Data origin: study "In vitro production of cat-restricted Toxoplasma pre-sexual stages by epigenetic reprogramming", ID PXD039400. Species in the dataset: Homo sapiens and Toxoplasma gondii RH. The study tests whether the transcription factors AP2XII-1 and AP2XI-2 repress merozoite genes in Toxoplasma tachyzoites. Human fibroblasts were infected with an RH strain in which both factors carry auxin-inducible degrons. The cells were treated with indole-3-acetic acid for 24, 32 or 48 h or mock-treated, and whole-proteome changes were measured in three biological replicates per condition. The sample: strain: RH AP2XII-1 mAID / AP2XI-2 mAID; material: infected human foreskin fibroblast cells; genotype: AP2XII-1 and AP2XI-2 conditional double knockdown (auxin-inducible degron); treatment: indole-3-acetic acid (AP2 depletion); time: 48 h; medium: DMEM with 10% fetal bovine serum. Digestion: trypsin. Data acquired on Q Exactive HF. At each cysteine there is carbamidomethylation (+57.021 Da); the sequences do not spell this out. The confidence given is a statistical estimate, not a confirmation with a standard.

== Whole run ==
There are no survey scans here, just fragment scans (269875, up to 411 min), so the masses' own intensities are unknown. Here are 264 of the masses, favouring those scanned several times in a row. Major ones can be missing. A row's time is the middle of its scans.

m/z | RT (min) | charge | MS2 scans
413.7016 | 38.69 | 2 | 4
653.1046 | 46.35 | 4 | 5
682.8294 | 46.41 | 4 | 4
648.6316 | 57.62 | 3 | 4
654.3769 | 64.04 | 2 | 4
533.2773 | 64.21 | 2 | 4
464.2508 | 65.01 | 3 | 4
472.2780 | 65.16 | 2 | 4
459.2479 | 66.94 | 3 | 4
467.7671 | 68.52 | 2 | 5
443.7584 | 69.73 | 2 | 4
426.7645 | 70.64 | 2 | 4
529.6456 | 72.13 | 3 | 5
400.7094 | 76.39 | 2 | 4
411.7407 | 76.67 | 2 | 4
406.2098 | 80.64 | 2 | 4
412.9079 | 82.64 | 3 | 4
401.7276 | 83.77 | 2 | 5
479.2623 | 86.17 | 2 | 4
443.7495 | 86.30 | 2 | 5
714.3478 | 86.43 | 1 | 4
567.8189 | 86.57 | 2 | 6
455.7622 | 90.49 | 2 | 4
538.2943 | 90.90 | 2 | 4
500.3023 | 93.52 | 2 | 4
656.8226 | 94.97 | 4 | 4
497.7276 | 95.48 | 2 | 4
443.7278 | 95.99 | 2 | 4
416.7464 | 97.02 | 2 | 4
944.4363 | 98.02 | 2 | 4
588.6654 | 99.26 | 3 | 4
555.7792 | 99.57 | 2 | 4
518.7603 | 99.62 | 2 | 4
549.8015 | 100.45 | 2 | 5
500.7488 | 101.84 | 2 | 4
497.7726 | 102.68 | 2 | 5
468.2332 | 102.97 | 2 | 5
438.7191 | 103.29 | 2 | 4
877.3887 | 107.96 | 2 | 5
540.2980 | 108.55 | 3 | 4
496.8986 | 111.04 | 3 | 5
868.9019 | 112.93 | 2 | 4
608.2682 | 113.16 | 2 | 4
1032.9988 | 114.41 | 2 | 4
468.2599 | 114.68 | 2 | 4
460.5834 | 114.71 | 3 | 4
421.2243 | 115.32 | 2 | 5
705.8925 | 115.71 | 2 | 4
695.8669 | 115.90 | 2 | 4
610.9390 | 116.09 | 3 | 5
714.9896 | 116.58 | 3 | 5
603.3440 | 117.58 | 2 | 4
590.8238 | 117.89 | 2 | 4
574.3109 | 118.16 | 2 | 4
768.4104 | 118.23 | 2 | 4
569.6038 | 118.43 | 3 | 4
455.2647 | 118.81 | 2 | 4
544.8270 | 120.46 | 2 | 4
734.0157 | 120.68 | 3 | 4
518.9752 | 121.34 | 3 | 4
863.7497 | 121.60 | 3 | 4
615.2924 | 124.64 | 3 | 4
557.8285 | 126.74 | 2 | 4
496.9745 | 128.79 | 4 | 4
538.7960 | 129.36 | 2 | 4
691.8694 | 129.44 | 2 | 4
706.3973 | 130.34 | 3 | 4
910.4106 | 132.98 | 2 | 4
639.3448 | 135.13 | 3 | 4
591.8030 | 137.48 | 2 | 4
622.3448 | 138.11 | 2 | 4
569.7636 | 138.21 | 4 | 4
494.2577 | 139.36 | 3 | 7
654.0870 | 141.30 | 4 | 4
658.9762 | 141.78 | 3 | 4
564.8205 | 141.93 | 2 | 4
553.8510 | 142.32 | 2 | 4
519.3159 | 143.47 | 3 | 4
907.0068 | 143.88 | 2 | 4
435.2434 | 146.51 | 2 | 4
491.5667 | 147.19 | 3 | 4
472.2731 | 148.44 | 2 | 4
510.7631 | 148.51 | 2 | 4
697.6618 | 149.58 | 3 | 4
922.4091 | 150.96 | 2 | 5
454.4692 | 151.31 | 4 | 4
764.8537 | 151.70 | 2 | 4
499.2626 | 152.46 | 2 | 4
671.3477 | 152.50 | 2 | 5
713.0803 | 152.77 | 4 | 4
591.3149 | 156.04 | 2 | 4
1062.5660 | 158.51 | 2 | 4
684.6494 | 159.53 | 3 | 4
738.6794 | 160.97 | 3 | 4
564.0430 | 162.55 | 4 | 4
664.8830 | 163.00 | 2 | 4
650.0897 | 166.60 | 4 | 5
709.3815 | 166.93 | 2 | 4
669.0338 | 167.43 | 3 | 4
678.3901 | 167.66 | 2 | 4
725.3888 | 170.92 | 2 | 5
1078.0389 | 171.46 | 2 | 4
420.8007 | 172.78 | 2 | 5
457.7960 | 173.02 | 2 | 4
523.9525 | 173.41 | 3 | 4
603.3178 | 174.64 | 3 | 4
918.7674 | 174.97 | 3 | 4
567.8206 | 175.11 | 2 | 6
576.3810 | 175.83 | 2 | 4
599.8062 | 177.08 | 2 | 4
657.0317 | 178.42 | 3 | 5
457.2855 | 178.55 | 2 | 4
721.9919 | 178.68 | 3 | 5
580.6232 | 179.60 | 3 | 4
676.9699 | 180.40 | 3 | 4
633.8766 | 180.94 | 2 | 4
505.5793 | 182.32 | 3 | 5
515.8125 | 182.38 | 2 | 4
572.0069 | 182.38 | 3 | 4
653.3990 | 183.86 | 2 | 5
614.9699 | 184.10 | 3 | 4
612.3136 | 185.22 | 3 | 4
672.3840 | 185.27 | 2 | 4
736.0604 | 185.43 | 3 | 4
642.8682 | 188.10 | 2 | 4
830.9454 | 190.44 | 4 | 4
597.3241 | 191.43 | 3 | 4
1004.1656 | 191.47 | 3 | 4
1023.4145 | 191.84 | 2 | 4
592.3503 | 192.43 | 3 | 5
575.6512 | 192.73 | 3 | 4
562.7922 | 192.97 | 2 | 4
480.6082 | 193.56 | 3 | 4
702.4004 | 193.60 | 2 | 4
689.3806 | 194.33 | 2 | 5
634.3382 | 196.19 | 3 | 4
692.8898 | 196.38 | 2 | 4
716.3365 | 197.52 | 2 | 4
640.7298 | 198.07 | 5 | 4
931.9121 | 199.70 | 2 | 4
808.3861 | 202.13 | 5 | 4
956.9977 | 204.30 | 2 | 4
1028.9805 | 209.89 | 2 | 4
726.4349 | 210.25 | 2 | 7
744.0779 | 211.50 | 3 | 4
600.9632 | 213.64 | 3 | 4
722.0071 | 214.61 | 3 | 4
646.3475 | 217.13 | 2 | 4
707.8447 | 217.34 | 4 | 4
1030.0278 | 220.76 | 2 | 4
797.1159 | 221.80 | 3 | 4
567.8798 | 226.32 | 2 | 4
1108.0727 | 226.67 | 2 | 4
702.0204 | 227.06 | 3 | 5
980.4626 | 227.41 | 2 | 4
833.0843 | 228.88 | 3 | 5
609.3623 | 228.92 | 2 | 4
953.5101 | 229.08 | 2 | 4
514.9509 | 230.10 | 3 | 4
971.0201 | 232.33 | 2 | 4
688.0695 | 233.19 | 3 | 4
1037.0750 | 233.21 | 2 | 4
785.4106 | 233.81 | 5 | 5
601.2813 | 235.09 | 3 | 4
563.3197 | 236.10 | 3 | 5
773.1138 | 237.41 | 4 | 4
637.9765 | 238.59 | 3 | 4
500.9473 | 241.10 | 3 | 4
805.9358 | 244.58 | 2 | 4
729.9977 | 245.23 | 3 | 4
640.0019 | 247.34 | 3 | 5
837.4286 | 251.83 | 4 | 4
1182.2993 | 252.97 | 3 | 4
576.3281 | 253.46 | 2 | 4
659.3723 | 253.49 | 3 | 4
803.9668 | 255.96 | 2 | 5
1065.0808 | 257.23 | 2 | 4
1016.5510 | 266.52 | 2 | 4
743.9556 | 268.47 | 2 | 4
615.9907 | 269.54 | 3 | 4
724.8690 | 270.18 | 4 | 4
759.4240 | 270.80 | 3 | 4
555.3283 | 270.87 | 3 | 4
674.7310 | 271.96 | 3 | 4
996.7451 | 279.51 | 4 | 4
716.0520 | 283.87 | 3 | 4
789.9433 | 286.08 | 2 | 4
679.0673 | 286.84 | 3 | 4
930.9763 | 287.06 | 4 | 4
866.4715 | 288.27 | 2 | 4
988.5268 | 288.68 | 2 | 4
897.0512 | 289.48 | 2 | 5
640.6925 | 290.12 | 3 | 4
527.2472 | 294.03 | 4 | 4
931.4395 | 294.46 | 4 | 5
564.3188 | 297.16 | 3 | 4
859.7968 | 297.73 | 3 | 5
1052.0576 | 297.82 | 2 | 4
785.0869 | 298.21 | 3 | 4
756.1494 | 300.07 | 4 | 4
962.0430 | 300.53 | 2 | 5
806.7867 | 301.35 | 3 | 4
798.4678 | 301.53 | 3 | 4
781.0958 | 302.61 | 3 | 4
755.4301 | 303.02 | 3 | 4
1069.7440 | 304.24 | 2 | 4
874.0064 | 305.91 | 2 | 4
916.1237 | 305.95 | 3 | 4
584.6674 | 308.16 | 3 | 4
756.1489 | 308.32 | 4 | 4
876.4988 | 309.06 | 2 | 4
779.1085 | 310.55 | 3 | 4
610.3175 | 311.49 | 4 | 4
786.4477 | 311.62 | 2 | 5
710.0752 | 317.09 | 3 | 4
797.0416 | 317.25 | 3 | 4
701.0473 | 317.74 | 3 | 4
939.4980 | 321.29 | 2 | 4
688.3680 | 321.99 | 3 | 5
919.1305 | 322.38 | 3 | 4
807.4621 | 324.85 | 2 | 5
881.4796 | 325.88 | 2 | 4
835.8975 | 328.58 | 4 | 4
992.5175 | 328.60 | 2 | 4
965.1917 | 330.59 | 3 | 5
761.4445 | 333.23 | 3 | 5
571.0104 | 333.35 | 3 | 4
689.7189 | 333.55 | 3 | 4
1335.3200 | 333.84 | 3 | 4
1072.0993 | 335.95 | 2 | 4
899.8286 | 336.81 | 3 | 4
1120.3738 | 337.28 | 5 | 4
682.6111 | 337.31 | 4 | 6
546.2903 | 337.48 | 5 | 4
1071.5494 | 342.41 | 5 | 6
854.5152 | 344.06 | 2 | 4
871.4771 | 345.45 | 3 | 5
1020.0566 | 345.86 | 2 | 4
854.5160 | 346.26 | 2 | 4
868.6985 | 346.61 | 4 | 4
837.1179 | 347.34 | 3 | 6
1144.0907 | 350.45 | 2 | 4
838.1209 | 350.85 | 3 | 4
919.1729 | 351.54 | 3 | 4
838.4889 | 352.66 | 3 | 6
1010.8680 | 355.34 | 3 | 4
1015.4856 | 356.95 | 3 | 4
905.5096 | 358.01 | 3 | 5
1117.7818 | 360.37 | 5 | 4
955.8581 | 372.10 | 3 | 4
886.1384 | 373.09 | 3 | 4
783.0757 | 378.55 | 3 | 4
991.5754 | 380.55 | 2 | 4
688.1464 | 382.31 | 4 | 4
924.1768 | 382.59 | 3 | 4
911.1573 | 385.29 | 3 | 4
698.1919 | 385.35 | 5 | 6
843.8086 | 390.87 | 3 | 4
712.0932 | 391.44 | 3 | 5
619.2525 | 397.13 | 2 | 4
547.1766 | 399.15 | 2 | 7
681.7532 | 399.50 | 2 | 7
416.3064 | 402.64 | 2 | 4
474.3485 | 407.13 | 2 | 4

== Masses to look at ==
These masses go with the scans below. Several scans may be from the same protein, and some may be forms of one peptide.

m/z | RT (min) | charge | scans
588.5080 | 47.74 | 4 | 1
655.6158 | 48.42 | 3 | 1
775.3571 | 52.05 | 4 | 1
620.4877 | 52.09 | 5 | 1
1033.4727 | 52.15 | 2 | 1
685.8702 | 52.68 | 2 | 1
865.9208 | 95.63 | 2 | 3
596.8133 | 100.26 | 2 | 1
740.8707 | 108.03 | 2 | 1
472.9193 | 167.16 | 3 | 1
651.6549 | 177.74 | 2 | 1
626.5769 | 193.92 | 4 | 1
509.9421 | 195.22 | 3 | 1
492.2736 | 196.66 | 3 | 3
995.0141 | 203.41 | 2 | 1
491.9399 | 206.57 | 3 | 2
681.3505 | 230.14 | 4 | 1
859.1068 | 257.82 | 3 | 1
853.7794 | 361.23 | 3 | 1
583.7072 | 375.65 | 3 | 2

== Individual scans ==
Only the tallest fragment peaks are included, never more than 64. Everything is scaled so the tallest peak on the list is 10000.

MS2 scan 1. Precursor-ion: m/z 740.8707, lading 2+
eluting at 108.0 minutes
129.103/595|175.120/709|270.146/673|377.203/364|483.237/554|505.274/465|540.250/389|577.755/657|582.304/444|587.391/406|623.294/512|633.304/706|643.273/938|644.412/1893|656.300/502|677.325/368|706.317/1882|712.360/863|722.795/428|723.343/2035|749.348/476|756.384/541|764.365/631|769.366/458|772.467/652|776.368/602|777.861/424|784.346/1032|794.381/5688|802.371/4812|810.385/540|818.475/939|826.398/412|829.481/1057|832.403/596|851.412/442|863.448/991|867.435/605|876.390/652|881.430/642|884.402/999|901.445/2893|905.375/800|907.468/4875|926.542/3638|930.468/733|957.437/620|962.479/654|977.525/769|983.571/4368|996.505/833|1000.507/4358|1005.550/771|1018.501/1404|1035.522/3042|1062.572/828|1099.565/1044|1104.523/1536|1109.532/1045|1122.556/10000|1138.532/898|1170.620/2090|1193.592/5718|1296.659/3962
Identified fragments: y1+ at 175.120, y5+ at 505.274, y6+ at 723.343, y7+ at 794.381, y8+ at 907.468, y9+ at 1035.522, y10+ at 1122.556, y11+ at 1193.592, y6-NH3+ at 706.317, y7-H2O+ at 776.368, y9-NH3+ at 1018.501, b3-H2O+ at 270.146
Likeliest peptide: SSIASQIAW[Dioxidation]TAASR, good

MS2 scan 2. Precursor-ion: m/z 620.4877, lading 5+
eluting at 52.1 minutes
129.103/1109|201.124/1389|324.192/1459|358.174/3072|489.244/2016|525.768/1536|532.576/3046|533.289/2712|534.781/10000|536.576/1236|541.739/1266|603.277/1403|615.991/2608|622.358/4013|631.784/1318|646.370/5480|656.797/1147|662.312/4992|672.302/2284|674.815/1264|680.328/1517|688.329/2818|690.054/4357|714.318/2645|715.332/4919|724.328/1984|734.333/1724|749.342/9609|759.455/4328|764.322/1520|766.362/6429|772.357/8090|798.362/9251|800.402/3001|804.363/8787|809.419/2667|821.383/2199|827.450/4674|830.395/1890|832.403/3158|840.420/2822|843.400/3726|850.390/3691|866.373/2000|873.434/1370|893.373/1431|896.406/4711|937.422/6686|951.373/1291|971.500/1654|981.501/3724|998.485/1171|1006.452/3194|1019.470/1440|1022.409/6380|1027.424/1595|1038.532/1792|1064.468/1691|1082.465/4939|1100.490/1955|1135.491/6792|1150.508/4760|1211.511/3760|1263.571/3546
Identified fragments: y4+ at 533.289, y5+ at 680.328, y7+ at 896.406, y9+ at 1082.465, y9++ at 541.739, y10+ at 1211.511, y14++ at 804.363, y14+++ at 536.576, b14++ at 830.395, y1-H2O+ at 129.103, y5-H2O+ at 662.312, y7-CH4SO+ at 832.403, y9-H2O+ at 1064.468, y14-CH4SO++ at 772.357, b3-H2O+ at 324.192, b14-H2O++ at 821.383, a2+ at 201.124
Likeliest peptide: EVLAYREDEEEKPAEVEGESEM[Oxidation]KEEK, good
Further peaks fit a co-eluting peptide: IPAHQVLYSTSGENASGK/3 at m/z 620.32, with b6+ at 646.370, y8+ at 749.342, b7+ at 759.455, y9+ at 850.390, y10+ at 937.422, y11+ at 1100.490

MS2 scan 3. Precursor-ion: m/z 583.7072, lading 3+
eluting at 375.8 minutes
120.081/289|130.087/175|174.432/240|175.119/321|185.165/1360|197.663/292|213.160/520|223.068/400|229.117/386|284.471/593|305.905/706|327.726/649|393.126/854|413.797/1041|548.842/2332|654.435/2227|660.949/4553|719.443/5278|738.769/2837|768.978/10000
Identified fragments: y1+ at 175.119, y5+ at 654.435, y5++ at 327.726, y9++ at 548.842, y12++ at 719.443, y13++ at 768.978, b2+ at 213.160, a2+ at 185.165, int(DL) at 229.117
Likeliest peptide: LVVDLLTLLDLPLRR, good

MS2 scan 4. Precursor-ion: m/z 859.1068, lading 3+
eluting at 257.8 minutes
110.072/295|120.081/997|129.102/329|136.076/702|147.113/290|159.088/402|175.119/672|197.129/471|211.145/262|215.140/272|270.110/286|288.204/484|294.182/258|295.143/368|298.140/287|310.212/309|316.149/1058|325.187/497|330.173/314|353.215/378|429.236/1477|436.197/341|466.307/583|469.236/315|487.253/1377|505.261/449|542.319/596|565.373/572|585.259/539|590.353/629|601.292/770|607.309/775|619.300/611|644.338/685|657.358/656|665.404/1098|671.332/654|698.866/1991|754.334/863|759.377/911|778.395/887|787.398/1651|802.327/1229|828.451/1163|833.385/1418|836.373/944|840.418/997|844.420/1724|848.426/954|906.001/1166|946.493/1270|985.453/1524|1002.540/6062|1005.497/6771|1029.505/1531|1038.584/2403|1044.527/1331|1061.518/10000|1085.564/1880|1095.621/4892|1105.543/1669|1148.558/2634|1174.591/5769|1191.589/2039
Identified fragments: y1+ at 147.113, y5+ at 487.253, y6+ at 601.292, y8+ at 787.398, y10+ at 1005.497, y12+ at 1191.589, b4+ at 353.215, b6+ at 565.373, y5-H2O+ at 469.236, y9-H2O+ at 840.418, y12-NH3+ at 1174.591, a2+ at 129.102, int(PDG) at 270.110, int(PVL) at 310.212, F immonium at 120.081
Likeliest peptide: VGVPVLGVVENM[Oxidation]SSSVFASVNPDGAK, good

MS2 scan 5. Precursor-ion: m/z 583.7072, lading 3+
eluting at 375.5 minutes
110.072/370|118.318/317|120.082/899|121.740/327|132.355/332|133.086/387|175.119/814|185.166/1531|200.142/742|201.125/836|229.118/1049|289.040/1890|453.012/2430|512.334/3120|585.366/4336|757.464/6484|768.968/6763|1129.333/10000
Identified fragments: y1+ at 175.119, y13++ at 768.968, a2+ at 185.166
Likeliest peptide: LVVDLLTLLDLPLRR, tentative

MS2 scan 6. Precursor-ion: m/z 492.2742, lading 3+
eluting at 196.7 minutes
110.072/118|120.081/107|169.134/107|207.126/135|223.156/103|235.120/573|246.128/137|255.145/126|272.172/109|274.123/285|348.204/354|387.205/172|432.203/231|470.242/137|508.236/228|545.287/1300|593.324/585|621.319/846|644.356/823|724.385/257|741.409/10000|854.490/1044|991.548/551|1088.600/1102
Identified fragments: y2+ at 272.172, y3+ at 432.203, y4+ at 545.287, y5+ at 644.356, y6+ at 741.409, y7+ at 854.490, y8+ at 991.548, y9+ at 1088.600, b2+ at 274.123, b3+ at 387.205, b5+ at 621.319, y2-NH3+ at 255.145, y6-NH3+ at 724.385, a2+ at 246.128, a5+ at 593.324, int(PH-CO) at 207.126, int(PH) at 235.120, int(LPH) at 348.204, int(PVLC) at 470.242, int(CLPH) at 508.236, H immonium at 110.072
Likeliest peptide: LCLPHIPVLCPR, firm

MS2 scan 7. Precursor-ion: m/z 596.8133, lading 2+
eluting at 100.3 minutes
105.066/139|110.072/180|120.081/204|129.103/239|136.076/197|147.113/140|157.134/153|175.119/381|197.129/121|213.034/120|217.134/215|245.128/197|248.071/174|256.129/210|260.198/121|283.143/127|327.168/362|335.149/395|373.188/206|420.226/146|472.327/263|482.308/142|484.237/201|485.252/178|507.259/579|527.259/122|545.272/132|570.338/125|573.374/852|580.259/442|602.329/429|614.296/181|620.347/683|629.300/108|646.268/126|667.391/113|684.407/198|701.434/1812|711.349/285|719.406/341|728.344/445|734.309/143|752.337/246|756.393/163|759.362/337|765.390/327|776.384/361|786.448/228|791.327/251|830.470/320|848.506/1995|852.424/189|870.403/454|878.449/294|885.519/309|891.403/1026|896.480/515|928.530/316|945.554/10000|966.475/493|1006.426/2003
Identified fragments: y1+ at 175.119, y4+ at 472.327, y5+ at 573.374, y6+ at 701.434, y7+ at 848.506, y8+ at 945.554, b2+ at 248.071, y6-NH3+ at 684.407, y8-NH3+ at 928.530, int(PF-CO) at 217.134, int(PF) at 245.128, int(PFQ) at 373.188, int(PFQTA) at 545.272, F immonium at 120.081
Likeliest peptide: SCPFQTALIR, firm

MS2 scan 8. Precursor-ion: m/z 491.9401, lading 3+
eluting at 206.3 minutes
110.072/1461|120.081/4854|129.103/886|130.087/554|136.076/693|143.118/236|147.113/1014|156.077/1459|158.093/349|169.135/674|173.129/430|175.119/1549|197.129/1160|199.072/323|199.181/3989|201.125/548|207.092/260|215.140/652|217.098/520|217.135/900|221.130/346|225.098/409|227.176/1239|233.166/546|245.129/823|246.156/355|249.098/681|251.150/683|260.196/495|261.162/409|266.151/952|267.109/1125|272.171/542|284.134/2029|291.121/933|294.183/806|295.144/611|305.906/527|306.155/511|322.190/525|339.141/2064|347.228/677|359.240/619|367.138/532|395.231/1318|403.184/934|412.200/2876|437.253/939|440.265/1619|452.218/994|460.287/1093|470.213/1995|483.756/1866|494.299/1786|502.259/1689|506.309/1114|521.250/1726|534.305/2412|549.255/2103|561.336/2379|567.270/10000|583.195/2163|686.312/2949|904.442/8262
Identified fragments: y1+ at 156.077, y2+ at 284.134, y3+ at 470.213, y4+ at 567.270, y7+ at 904.442, y8++ at 502.259, b2+ at 227.176, y2-NH3+ at 267.109, y4-H2O+ at 549.255, a2+ at 199.181, int(PV-CO) at 169.135, int(SI-CO) at 173.129, int(PV) at 197.129, int(SI) at 201.125, int(FP-CO) at 217.135, int(IF-CO) at 233.166, int(FP) at 245.129, int(IH) at 251.150, int(IF) at 261.162, int(PWQ) at 412.200, int(VSIH) at 437.253, int(PVSIH) at 534.305, H immonium at 110.072, F immonium at 120.081
Likeliest peptide: LIFPVSIHPWQH, firm

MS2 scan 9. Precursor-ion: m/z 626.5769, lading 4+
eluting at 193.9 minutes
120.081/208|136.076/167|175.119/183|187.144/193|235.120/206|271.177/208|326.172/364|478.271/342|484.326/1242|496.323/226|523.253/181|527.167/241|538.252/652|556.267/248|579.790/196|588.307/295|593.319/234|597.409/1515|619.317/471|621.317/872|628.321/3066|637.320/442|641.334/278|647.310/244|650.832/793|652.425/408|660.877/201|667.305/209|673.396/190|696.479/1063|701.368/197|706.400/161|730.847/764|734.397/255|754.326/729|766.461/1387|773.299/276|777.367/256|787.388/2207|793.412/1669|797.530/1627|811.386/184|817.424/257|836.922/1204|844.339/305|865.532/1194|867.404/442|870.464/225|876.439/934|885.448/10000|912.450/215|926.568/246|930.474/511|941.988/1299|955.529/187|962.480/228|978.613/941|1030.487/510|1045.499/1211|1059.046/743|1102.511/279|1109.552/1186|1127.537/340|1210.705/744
Identified fragments: y1+ at 175.119, y11++ at 650.832, y12++ at 730.847, y13++ at 787.388, y14++ at 836.922, y15++ at 885.448, y16+++ at 628.321, y18++ at 1059.046, b5+ at 621.317, b6+ at 734.397, y9-NH3+ at 1030.487, y15-H2O++ at 876.439, b10-H2O++ at 593.319, int(PH) at 235.120
Likeliest peptide: LCLPHIPVLCPRPSLETESER, good
Further peaks fit a co-eluting peptide: AGGLLEQTMLVNGVVLHK/3 at m/z 627.02, with y4+ at 496.323, y7+ at 766.461, y8+ at 865.532, y9+ at 978.613, y11+ at 1210.705

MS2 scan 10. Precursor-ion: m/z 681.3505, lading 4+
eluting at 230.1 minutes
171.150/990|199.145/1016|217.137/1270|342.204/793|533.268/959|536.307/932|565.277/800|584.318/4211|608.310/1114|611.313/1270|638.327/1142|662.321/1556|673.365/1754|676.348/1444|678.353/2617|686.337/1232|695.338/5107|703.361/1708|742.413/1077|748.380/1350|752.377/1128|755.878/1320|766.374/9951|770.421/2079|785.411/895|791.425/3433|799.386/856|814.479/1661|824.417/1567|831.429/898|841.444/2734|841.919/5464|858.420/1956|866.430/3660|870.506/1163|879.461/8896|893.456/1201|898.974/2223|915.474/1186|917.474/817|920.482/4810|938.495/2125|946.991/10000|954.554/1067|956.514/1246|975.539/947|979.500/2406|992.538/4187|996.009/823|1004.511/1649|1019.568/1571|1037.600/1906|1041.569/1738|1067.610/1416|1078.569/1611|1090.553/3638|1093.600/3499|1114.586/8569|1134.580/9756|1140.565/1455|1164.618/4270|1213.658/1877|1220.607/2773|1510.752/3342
Identified fragments: y4+ at 536.307, y5+ at 673.365, y9+ at 1114.586, y10+ at 1213.658, y12+ at 1510.752, y12++ at 755.878, y14++ at 841.919, y16++ at 946.991, y20++ at 1140.565, b2+ at 199.145, a2+ at 171.150
Likeliest peptide: VVMITGDNPLTACHVAQELHFIEK, good

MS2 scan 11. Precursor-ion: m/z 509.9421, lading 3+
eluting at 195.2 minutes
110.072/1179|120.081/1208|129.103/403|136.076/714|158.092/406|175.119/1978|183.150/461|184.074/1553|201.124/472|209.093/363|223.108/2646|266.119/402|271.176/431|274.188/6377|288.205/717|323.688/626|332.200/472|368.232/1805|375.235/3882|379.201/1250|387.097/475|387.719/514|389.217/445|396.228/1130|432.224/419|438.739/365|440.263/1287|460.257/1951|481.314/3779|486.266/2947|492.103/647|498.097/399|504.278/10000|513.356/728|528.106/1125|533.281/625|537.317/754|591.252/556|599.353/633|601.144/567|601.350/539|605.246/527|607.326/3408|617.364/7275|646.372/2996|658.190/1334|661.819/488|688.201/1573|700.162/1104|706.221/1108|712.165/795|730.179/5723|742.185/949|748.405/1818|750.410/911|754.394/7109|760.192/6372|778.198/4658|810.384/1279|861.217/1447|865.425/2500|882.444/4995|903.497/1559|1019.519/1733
Identified fragments: y1+ at 175.119, y2+ at 274.188, y3+ at 389.217, y4+ at 460.257, y5+ at 607.326, y6+ at 754.394, y7+ at 882.444, y8+ at 1019.519, b4+ at 396.228, b6+ at 646.372, b6++ at 323.688, b7++ at 387.719, y1-NH3+ at 158.092, y7-NH3+ at 865.425, b2-NH3+ at 209.093, b3-NH3+ at 266.119, b4-NH3+ at 379.201, b8-H2O+ at 903.497, a4+ at 368.232, p-NH3+++ at 504.278, H immonium at 110.072, F immonium at 120.081
Likeliest peptide: KN[Ammonia-loss]GLIHQFFADVR, fair

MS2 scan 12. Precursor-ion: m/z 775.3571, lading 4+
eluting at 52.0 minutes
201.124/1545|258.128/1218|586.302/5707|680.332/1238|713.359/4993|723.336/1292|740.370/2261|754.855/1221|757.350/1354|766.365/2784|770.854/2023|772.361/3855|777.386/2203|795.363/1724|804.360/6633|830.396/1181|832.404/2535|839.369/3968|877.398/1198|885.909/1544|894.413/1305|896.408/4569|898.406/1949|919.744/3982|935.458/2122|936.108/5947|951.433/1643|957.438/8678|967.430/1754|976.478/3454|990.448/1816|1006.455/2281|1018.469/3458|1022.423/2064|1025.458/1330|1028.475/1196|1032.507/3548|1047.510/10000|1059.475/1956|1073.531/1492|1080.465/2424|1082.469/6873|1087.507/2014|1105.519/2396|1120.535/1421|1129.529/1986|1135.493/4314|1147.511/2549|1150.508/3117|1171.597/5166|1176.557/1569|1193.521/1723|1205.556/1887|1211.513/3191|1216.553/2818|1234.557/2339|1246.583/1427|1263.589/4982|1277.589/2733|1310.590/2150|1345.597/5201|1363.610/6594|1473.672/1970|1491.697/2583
Same neutral mass as scan 2, at another charge and at about the same time. Shared peaks include that scan's b14++, y5+, y7+, y9+, y10+ and y14++.
Identified fragments: y5+ at 680.332, y7+ at 896.408, y8+ at 1025.458, y9+ at 1082.469, y10+ at 1211.513, y11+ at 1310.590, y14++ at 804.360, y23+++ at 919.744, y24+++ at 957.438, y25+++ at 990.448, b8+ at 976.478, b9+ at 1105.519, b10+ at 1234.557, b11+ at 1363.610, b12+ at 1491.697, b14++ at 830.396, y7-CH4SO+ at 832.404, y9-CH4SO+ at 1018.469, y10-CH4SO+ at 1147.511, y10-H2O+ at 1193.521, y11-CH4SO+ at 1246.583, y14-CH4SO++ at 772.361, y14-H2O++ at 795.363, b9-H2O+ at 1087.507, b10-H2O+ at 1216.553, b11-H2O+ at 1345.597, b12-H2O+ at 1473.672, b15-H2O++ at 885.909, b16-H2O++ at 935.458, b18-H2O++ at 1028.475, a2+ at 201.124, p-H2O++++ at 770.854
Likeliest peptide: EVLAYREDEEEKPAEVEGESEM[Oxidation]KEEK, firm

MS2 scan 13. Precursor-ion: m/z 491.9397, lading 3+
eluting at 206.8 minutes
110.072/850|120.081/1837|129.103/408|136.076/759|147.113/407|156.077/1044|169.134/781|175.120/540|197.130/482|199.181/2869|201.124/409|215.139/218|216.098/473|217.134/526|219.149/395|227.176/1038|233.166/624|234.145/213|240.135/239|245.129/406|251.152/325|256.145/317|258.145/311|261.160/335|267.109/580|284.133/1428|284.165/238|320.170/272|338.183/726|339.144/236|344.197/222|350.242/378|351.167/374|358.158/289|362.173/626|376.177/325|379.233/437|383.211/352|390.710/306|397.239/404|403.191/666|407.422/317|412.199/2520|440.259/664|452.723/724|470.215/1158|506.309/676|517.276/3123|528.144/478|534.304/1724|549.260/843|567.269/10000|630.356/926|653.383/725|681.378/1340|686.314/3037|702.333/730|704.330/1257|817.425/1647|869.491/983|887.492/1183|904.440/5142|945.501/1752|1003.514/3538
The same precursor as scan 8. Shared peaks include that scan's b2+, y1+, y2+, y3+, y4+ and y7+.
Identified fragments: y1+ at 156.077, y2+ at 284.133, y3+ at 470.215, y4+ at 567.269, y5+ at 704.330, y6+ at 817.425, y7+ at 904.440, y7++ at 452.723, y8+ at 1003.514, b2+ at 227.176, y2-NH3+ at 267.109, y4-H2O+ at 549.260, a2+ at 199.181, int(PV-CO) at 169.134, int(PV) at 197.130, int(SI) at 201.124, int(FP-CO) at 217.134, int(IF-CO) at 233.166, int(FP) at 245.129, int(IH) at 251.152, int(IF) at 261.160, int(SIH-H2O) at 320.170, int(SIH) at 338.183, int(FPV) at 344.197, int(PWQ) at 412.199, int(PVSIH) at 534.304, H immonium at 110.072, F immonium at 120.081
Likeliest peptide: LIFPVSIHPWQH, firm

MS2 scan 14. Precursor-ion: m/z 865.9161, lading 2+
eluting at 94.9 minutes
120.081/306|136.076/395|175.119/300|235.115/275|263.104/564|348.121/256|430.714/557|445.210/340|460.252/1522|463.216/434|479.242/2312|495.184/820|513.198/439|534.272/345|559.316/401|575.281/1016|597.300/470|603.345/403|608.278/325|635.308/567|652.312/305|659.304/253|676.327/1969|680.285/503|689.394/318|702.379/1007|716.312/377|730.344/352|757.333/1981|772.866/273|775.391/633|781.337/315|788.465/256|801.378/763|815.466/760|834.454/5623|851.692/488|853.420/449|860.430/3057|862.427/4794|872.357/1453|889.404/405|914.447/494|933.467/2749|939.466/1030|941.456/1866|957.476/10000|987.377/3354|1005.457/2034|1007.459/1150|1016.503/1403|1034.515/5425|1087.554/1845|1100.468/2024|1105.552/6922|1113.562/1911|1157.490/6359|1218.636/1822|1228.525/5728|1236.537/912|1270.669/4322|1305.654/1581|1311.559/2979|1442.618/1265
Identified fragments: y5+ at 460.252, y6+ at 575.281, y7+ at 676.327, y8+ at 775.391, y9+ at 862.427, y10+ at 933.467, y11+ at 1034.515, y12+ at 1105.552, y13+ at 1218.636, b2+ at 263.104, b4+ at 513.198, y7-NH3+ at 659.304, y11-H2O+ at 1016.503, b4-H2O+ at 495.184, b5-H2O+ at 608.278, F immonium at 120.081, Y immonium at 136.076
Likeliest peptide: FDYSLATASVTN[Deamidated]GNAAK, firm

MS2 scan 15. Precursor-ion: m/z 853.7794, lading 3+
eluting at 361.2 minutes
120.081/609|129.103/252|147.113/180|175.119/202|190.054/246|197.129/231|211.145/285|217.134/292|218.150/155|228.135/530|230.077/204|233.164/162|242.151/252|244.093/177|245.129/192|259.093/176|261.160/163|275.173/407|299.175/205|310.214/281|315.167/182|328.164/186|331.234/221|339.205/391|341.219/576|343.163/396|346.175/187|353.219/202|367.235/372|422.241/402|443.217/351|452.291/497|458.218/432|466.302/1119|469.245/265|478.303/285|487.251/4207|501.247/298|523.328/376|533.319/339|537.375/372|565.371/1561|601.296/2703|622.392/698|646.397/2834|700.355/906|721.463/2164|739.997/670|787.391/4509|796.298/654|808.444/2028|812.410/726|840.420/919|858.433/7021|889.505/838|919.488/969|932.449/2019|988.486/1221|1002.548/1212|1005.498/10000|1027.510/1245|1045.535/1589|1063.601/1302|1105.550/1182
Compared with scan 4, this peptide measures about 15.98 Da lighter. Shared peaks include that scan's b4+, b6+, y1+, y5+, y6+, y8+ and y10+.
Identified fragments: y1+ at 147.113, y2+ at 218.150, y3+ at 275.173, y5+ at 487.251, y6+ at 601.296, y7+ at 700.355, y8+ at 787.391, y9+ at 858.433, y10+ at 1005.498, b4+ at 353.219, b5+ at 452.291, b6+ at 565.371, b7+ at 622.392, b8+ at 721.463, y5-H2O+ at 469.245, y9-H2O+ at 840.420, y10-NH3+ at 988.486, a2+ at 129.103, a6+ at 537.375, int(VP) at 197.129, int(EN) at 244.093, int(PVL) at 310.214, int(VEN) at 343.163, int(PVLG) at 367.235, int(PVLGV) at 466.302, F immonium at 120.081
Likeliest peptide: VGVPVLGVVENMSSSVFASVNPDGAK, firm

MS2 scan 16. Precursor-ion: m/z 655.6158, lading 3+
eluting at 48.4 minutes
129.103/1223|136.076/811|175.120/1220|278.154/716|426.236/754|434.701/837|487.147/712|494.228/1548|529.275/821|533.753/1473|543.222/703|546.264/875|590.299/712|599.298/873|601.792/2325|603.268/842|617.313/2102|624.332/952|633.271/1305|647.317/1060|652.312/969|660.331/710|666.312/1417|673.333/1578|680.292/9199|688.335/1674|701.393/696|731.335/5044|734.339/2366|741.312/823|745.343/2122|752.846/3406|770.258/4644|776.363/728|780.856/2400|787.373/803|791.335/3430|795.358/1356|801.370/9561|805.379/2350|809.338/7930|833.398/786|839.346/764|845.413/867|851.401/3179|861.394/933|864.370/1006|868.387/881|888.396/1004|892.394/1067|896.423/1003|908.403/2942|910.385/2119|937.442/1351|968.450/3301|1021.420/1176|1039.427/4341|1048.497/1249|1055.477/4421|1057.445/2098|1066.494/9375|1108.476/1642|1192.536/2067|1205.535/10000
Identified fragments: y2+ at 278.154, y4+ at 494.228, y6+ at 680.292, y7+ at 809.338, y8+ at 908.403, y10+ at 1108.476, y11+ at 1205.535, y11++ at 603.268, y1-H2O+ at 129.103, b7-H2O+ at 839.346, b8-H2O+ at 910.385, b9-H2O+ at 1039.427, int(EKPA) at 426.236
Likeliest peptide: EDEEEKPAEVEGESEMK, good

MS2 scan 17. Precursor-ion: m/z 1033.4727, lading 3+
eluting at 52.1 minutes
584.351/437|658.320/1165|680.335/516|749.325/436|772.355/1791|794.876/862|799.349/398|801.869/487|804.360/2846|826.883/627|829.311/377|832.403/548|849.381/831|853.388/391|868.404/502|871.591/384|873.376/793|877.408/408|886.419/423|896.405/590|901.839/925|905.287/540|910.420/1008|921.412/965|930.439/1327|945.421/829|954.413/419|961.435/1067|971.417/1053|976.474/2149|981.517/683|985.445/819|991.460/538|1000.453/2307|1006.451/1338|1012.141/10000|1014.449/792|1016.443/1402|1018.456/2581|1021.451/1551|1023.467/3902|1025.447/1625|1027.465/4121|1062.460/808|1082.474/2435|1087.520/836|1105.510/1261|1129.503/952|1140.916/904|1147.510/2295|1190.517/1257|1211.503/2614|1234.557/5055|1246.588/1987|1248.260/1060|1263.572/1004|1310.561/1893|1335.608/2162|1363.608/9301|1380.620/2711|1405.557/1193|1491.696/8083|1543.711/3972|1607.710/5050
The same neutral mass as scan 12, in a different charge state and at about the same time. Recurring here: scan 12's b11+, b12+, y5+, y7+, y8+, y9+, y10+ and y14++.
Identified fragments: y5+ at 680.335, y7+ at 896.405, y8+ at 1025.447, y9+ at 1082.474, y10+ at 1211.503, y11+ at 1310.561, y14+ at 1607.710, y14++ at 804.360, y15++ at 868.404, b8+ at 976.474, b9+ at 1105.510, b10+ at 1234.557, b11+ at 1363.608, b12+ at 1491.696, b13++ at 794.876, y7-CH4SO+ at 832.403, y10-CH4SO+ at 1147.510, y11-CH4SO+ at 1246.588, y14-CH4SO+ at 1543.711, y14-CH4SO++ at 772.355, b9-H2O+ at 1087.520, b15-NH3++ at 886.419, b17-NH3++ at 1000.453, a11+ at 1335.608, p-CH4SO+++ at 1012.141, p-H2O+++ at 1027.465
Likeliest peptide: EVLAYREDEEEKPAEVEGESEM[Oxidation]KEEK, good

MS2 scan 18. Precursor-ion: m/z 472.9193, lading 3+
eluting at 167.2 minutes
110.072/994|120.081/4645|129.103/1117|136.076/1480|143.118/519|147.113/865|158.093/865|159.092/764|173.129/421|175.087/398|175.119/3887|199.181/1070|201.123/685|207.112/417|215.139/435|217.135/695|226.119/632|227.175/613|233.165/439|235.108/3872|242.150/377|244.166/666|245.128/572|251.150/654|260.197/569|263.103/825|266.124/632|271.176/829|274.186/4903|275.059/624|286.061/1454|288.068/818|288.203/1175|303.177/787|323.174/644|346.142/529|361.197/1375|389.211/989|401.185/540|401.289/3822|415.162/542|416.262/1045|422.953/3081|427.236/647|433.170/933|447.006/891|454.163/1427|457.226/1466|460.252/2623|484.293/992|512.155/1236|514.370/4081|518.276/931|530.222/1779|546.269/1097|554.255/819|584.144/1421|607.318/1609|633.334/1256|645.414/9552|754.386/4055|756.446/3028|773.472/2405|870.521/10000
Identified fragments: y1+ at 175.119, y2+ at 274.186, y3+ at 389.211, y4+ at 460.252, y5+ at 607.318, y6+ at 754.386, y1-NH3+ at 158.093, b5-NH3+ at 518.276, b6-H2O++ at 323.174, H immonium at 110.072, F immonium at 120.081
Likeliest peptide: NGLIHQFFADVR, firm

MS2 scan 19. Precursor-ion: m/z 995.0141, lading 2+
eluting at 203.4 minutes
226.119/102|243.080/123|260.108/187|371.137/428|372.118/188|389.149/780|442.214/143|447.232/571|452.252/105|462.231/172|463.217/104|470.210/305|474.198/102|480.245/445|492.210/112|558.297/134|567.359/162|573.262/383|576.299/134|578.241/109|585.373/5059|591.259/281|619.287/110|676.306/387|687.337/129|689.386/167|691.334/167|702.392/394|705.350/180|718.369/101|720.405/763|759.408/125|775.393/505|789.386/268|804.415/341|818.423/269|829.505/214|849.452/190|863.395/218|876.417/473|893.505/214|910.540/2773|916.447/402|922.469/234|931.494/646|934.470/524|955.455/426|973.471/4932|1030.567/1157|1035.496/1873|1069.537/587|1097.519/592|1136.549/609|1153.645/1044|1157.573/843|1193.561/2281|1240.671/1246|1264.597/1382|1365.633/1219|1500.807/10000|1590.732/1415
Identified fragments: y5+ at 585.373, y8+ at 910.540, y11+ at 1153.645, y12+ at 1240.671, y13++ at 702.392, y14+ at 1500.807, b2+ at 260.108, b3+ at 389.149, y5-H2O+ at 567.359, y8-NH3+ at 893.505, b2-NH3+ at 243.080, b3-H2O+ at 371.137, b3-NH3+ at 372.118, b4-H2O+ at 470.210, int(PYSGS) at 492.210
Likeliest peptide: QMEVPYSGSVPLDPSLLR picked at isotope +1, good

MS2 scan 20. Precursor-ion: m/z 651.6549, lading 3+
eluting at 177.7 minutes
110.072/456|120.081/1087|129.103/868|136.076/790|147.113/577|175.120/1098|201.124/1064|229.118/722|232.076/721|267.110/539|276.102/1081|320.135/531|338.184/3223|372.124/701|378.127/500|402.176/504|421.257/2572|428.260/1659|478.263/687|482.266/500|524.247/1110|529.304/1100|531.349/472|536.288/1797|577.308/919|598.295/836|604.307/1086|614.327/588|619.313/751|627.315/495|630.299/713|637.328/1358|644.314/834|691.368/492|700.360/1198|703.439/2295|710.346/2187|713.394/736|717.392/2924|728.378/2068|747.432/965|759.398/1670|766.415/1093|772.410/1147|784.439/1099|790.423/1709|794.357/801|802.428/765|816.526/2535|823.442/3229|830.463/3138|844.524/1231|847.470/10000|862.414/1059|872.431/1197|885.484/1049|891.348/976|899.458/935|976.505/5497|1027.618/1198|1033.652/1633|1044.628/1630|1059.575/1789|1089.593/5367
Identified fragments: none made
Likeliest peptide: unidentified

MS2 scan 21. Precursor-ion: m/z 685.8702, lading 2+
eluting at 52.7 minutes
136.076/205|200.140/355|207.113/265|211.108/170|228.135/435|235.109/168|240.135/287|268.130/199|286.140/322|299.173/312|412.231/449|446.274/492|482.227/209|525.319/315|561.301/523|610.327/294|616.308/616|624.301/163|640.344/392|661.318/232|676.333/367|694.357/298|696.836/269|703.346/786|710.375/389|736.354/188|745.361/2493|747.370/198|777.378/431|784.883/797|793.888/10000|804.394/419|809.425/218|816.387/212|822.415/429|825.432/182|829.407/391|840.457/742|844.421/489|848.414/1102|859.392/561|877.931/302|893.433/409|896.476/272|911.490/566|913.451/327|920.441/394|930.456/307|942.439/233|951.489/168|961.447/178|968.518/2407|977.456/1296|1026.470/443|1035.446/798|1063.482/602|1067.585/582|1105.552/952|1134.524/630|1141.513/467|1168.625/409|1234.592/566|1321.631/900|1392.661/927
Identified fragments: y3+ at 412.231, y4+ at 525.319, y5+ at 640.344, y7+ at 840.457, y8+ at 911.490, y9+ at 968.518, y10+ at 1067.585, y11+ at 1168.625, y9-NH3+ at 951.489, b3-H2O+ at 286.140
Likeliest peptide: TTTVGASIDIHQK, firm
Further peaks fit a co-eluting peptide: NLAPAPPASEKEATDDAVTR/3 at m/z 685.01, with b2+ at 228.135, b3+ at 299.173, y4+ at 446.274, y5+ at 561.301, y7+ at 777.378, y8+ at 848.414, y9+ at 977.456, y10+ at 1105.552, y11+ at 1234.592, y12+ at 1321.631, y13+ at 1392.661

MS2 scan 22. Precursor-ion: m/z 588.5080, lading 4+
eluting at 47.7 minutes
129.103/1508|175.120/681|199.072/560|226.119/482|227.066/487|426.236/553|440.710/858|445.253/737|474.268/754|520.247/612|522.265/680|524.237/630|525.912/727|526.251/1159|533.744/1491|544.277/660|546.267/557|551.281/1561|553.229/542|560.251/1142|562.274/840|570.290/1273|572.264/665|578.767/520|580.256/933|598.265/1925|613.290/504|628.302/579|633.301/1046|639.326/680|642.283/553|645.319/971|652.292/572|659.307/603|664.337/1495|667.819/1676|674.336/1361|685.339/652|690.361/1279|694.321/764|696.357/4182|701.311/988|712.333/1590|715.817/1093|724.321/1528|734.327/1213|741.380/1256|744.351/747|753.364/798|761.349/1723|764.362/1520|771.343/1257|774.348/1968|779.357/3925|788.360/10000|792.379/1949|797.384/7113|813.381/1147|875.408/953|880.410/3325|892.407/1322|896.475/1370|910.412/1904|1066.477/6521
Relative to scan 16, the neutral mass is about 386.18 Da heavier. Moved by the same mass: scan 16's y2+ to 664.337 (y5+ here), y4+ to 880.410 (y7+ here), y6+ to 1066.477 (y9+ here).
Identified fragments: y5+ at 664.337, y7+ at 880.410, y7++ at 440.710, y9+ at 1066.477, y9++ at 533.744, y10++ at 598.265, y1-H2O+ at 129.103, b2-H2O+ at 227.066
Likeliest peptide: EDEEEKPAEVEGESEMKEEK, tentative

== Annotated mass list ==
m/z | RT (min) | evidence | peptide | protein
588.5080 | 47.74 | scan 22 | EDEEEKPAEVEGESEMKEEK (uncertain) | Putative minor histocompatibility antigen h13 (A0A7J6K0V6), if the peptide is right
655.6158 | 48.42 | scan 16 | EDEEEKPAEVEGESEMK | Putative minor histocompatibility antigen h13 (A0A7J6K0V6)
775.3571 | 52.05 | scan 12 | EVLAYREDEEEKPAEVEGESEM[Oxidation]KEEK | Putative minor histocompatibility antigen h13 (A0A7J6K0V6)
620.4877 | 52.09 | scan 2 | EVLAYREDEEEKPAEVEGESEM[Oxidation]KEEK | Putative minor histocompatibility antigen h13 (A0A7J6K0V6)
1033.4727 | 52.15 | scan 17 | EVLAYREDEEEKPAEVEGESEM[Oxidation]KEEK | Putative minor histocompatibility antigen h13 (A0A7J6K0V6)
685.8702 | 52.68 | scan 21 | TTTVGASIDIHQK | Putative minor histocompatibility antigen h13 (A0A7J6K0V6)
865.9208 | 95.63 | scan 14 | FDYSLATASVTN[Deamidated]GNAAK | Putative minor histocompatibility antigen h13 (A0A7J6K0V6)
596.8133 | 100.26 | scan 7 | SCPFQTALIR | Cytosolic Fe-S cluster assembly factor NUBP1 homolog (V5BD76)
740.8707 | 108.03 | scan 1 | SSIASQIAW[Dioxidation]TAASR | Cytosolic Fe-S cluster assembly factor NUBP1 homolog (V5BD76)
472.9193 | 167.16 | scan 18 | NGLIHQFFADVR | Cytosolic Fe-S cluster assembly factor NUBP1 homolog (V5BD76)
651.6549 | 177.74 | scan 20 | no label | -
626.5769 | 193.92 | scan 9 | LCLPHIPVLCPRPSLETESER | Putative minor histocompatibility antigen h13 (A0A7J6K0V6)
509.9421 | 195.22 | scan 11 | KN[Ammonia-loss]GLIHQFFADVR (uncertain) | Cytosolic Fe-S cluster assembly factor NUBP1 homolog (V5BD76), if the peptide is right
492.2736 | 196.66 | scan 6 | LCLPHIPVLCPR | Putative minor histocompatibility antigen h13 (A0A7J6K0V6)
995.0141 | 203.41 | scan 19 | QMEVPYSGSVPLDPSLLR picked at isotope +1 | Cytosolic Fe-S cluster assembly factor NUBP1 homolog (V5BD76)
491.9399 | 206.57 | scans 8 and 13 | LIFPVSIHPWQH | Putative minor histocompatibility antigen h13 (A0A7J6K0V6)
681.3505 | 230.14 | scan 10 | VVMITGDNPLTACHVAQELHFIEK | ATP13A1
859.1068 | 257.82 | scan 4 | VGVPVLGVVENM[Oxidation]SSSVFASVNPDGAK | Cytosolic Fe-S cluster assembly factor NUBP1 homolog (V5BD76)
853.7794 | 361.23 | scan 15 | VGVPVLGVVENMSSSVFASVNPDGAK | Cytosolic Fe-S cluster assembly factor NUBP1 homolog (V5BD76)
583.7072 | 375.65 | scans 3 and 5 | LVVDLLTLLDLPLRR | Cytosolic Fe-S cluster assembly factor NUBP1 homolog (V5BD76)

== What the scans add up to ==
- Scans 1, 3, 4, 7, 15, 18 and 19: 6 peptides of Cytosolic Fe-S cluster assembly factor NUBP1 homolog (BN1205_080110, V5BD76, Toxoplasma gondii). These scans cover residues 41-50, 179-192, 259-270, 325-350, 355-372 and 396-410 of its 417 residues. Scans 5 and 11 may belong here too.
- Scans 2, 6, 8, 9, 12, 13, 14, 16, 17 and 21: 7 peptides of Putative minor histocompatibility antigen h13 (TGRH88_040810, A0A7J6K0V6, Toxoplasma gondii). These scans cover residues 156-176, 271-282, 303-332 and 389-414 of its 417 residues. Scan 22 may belong here too.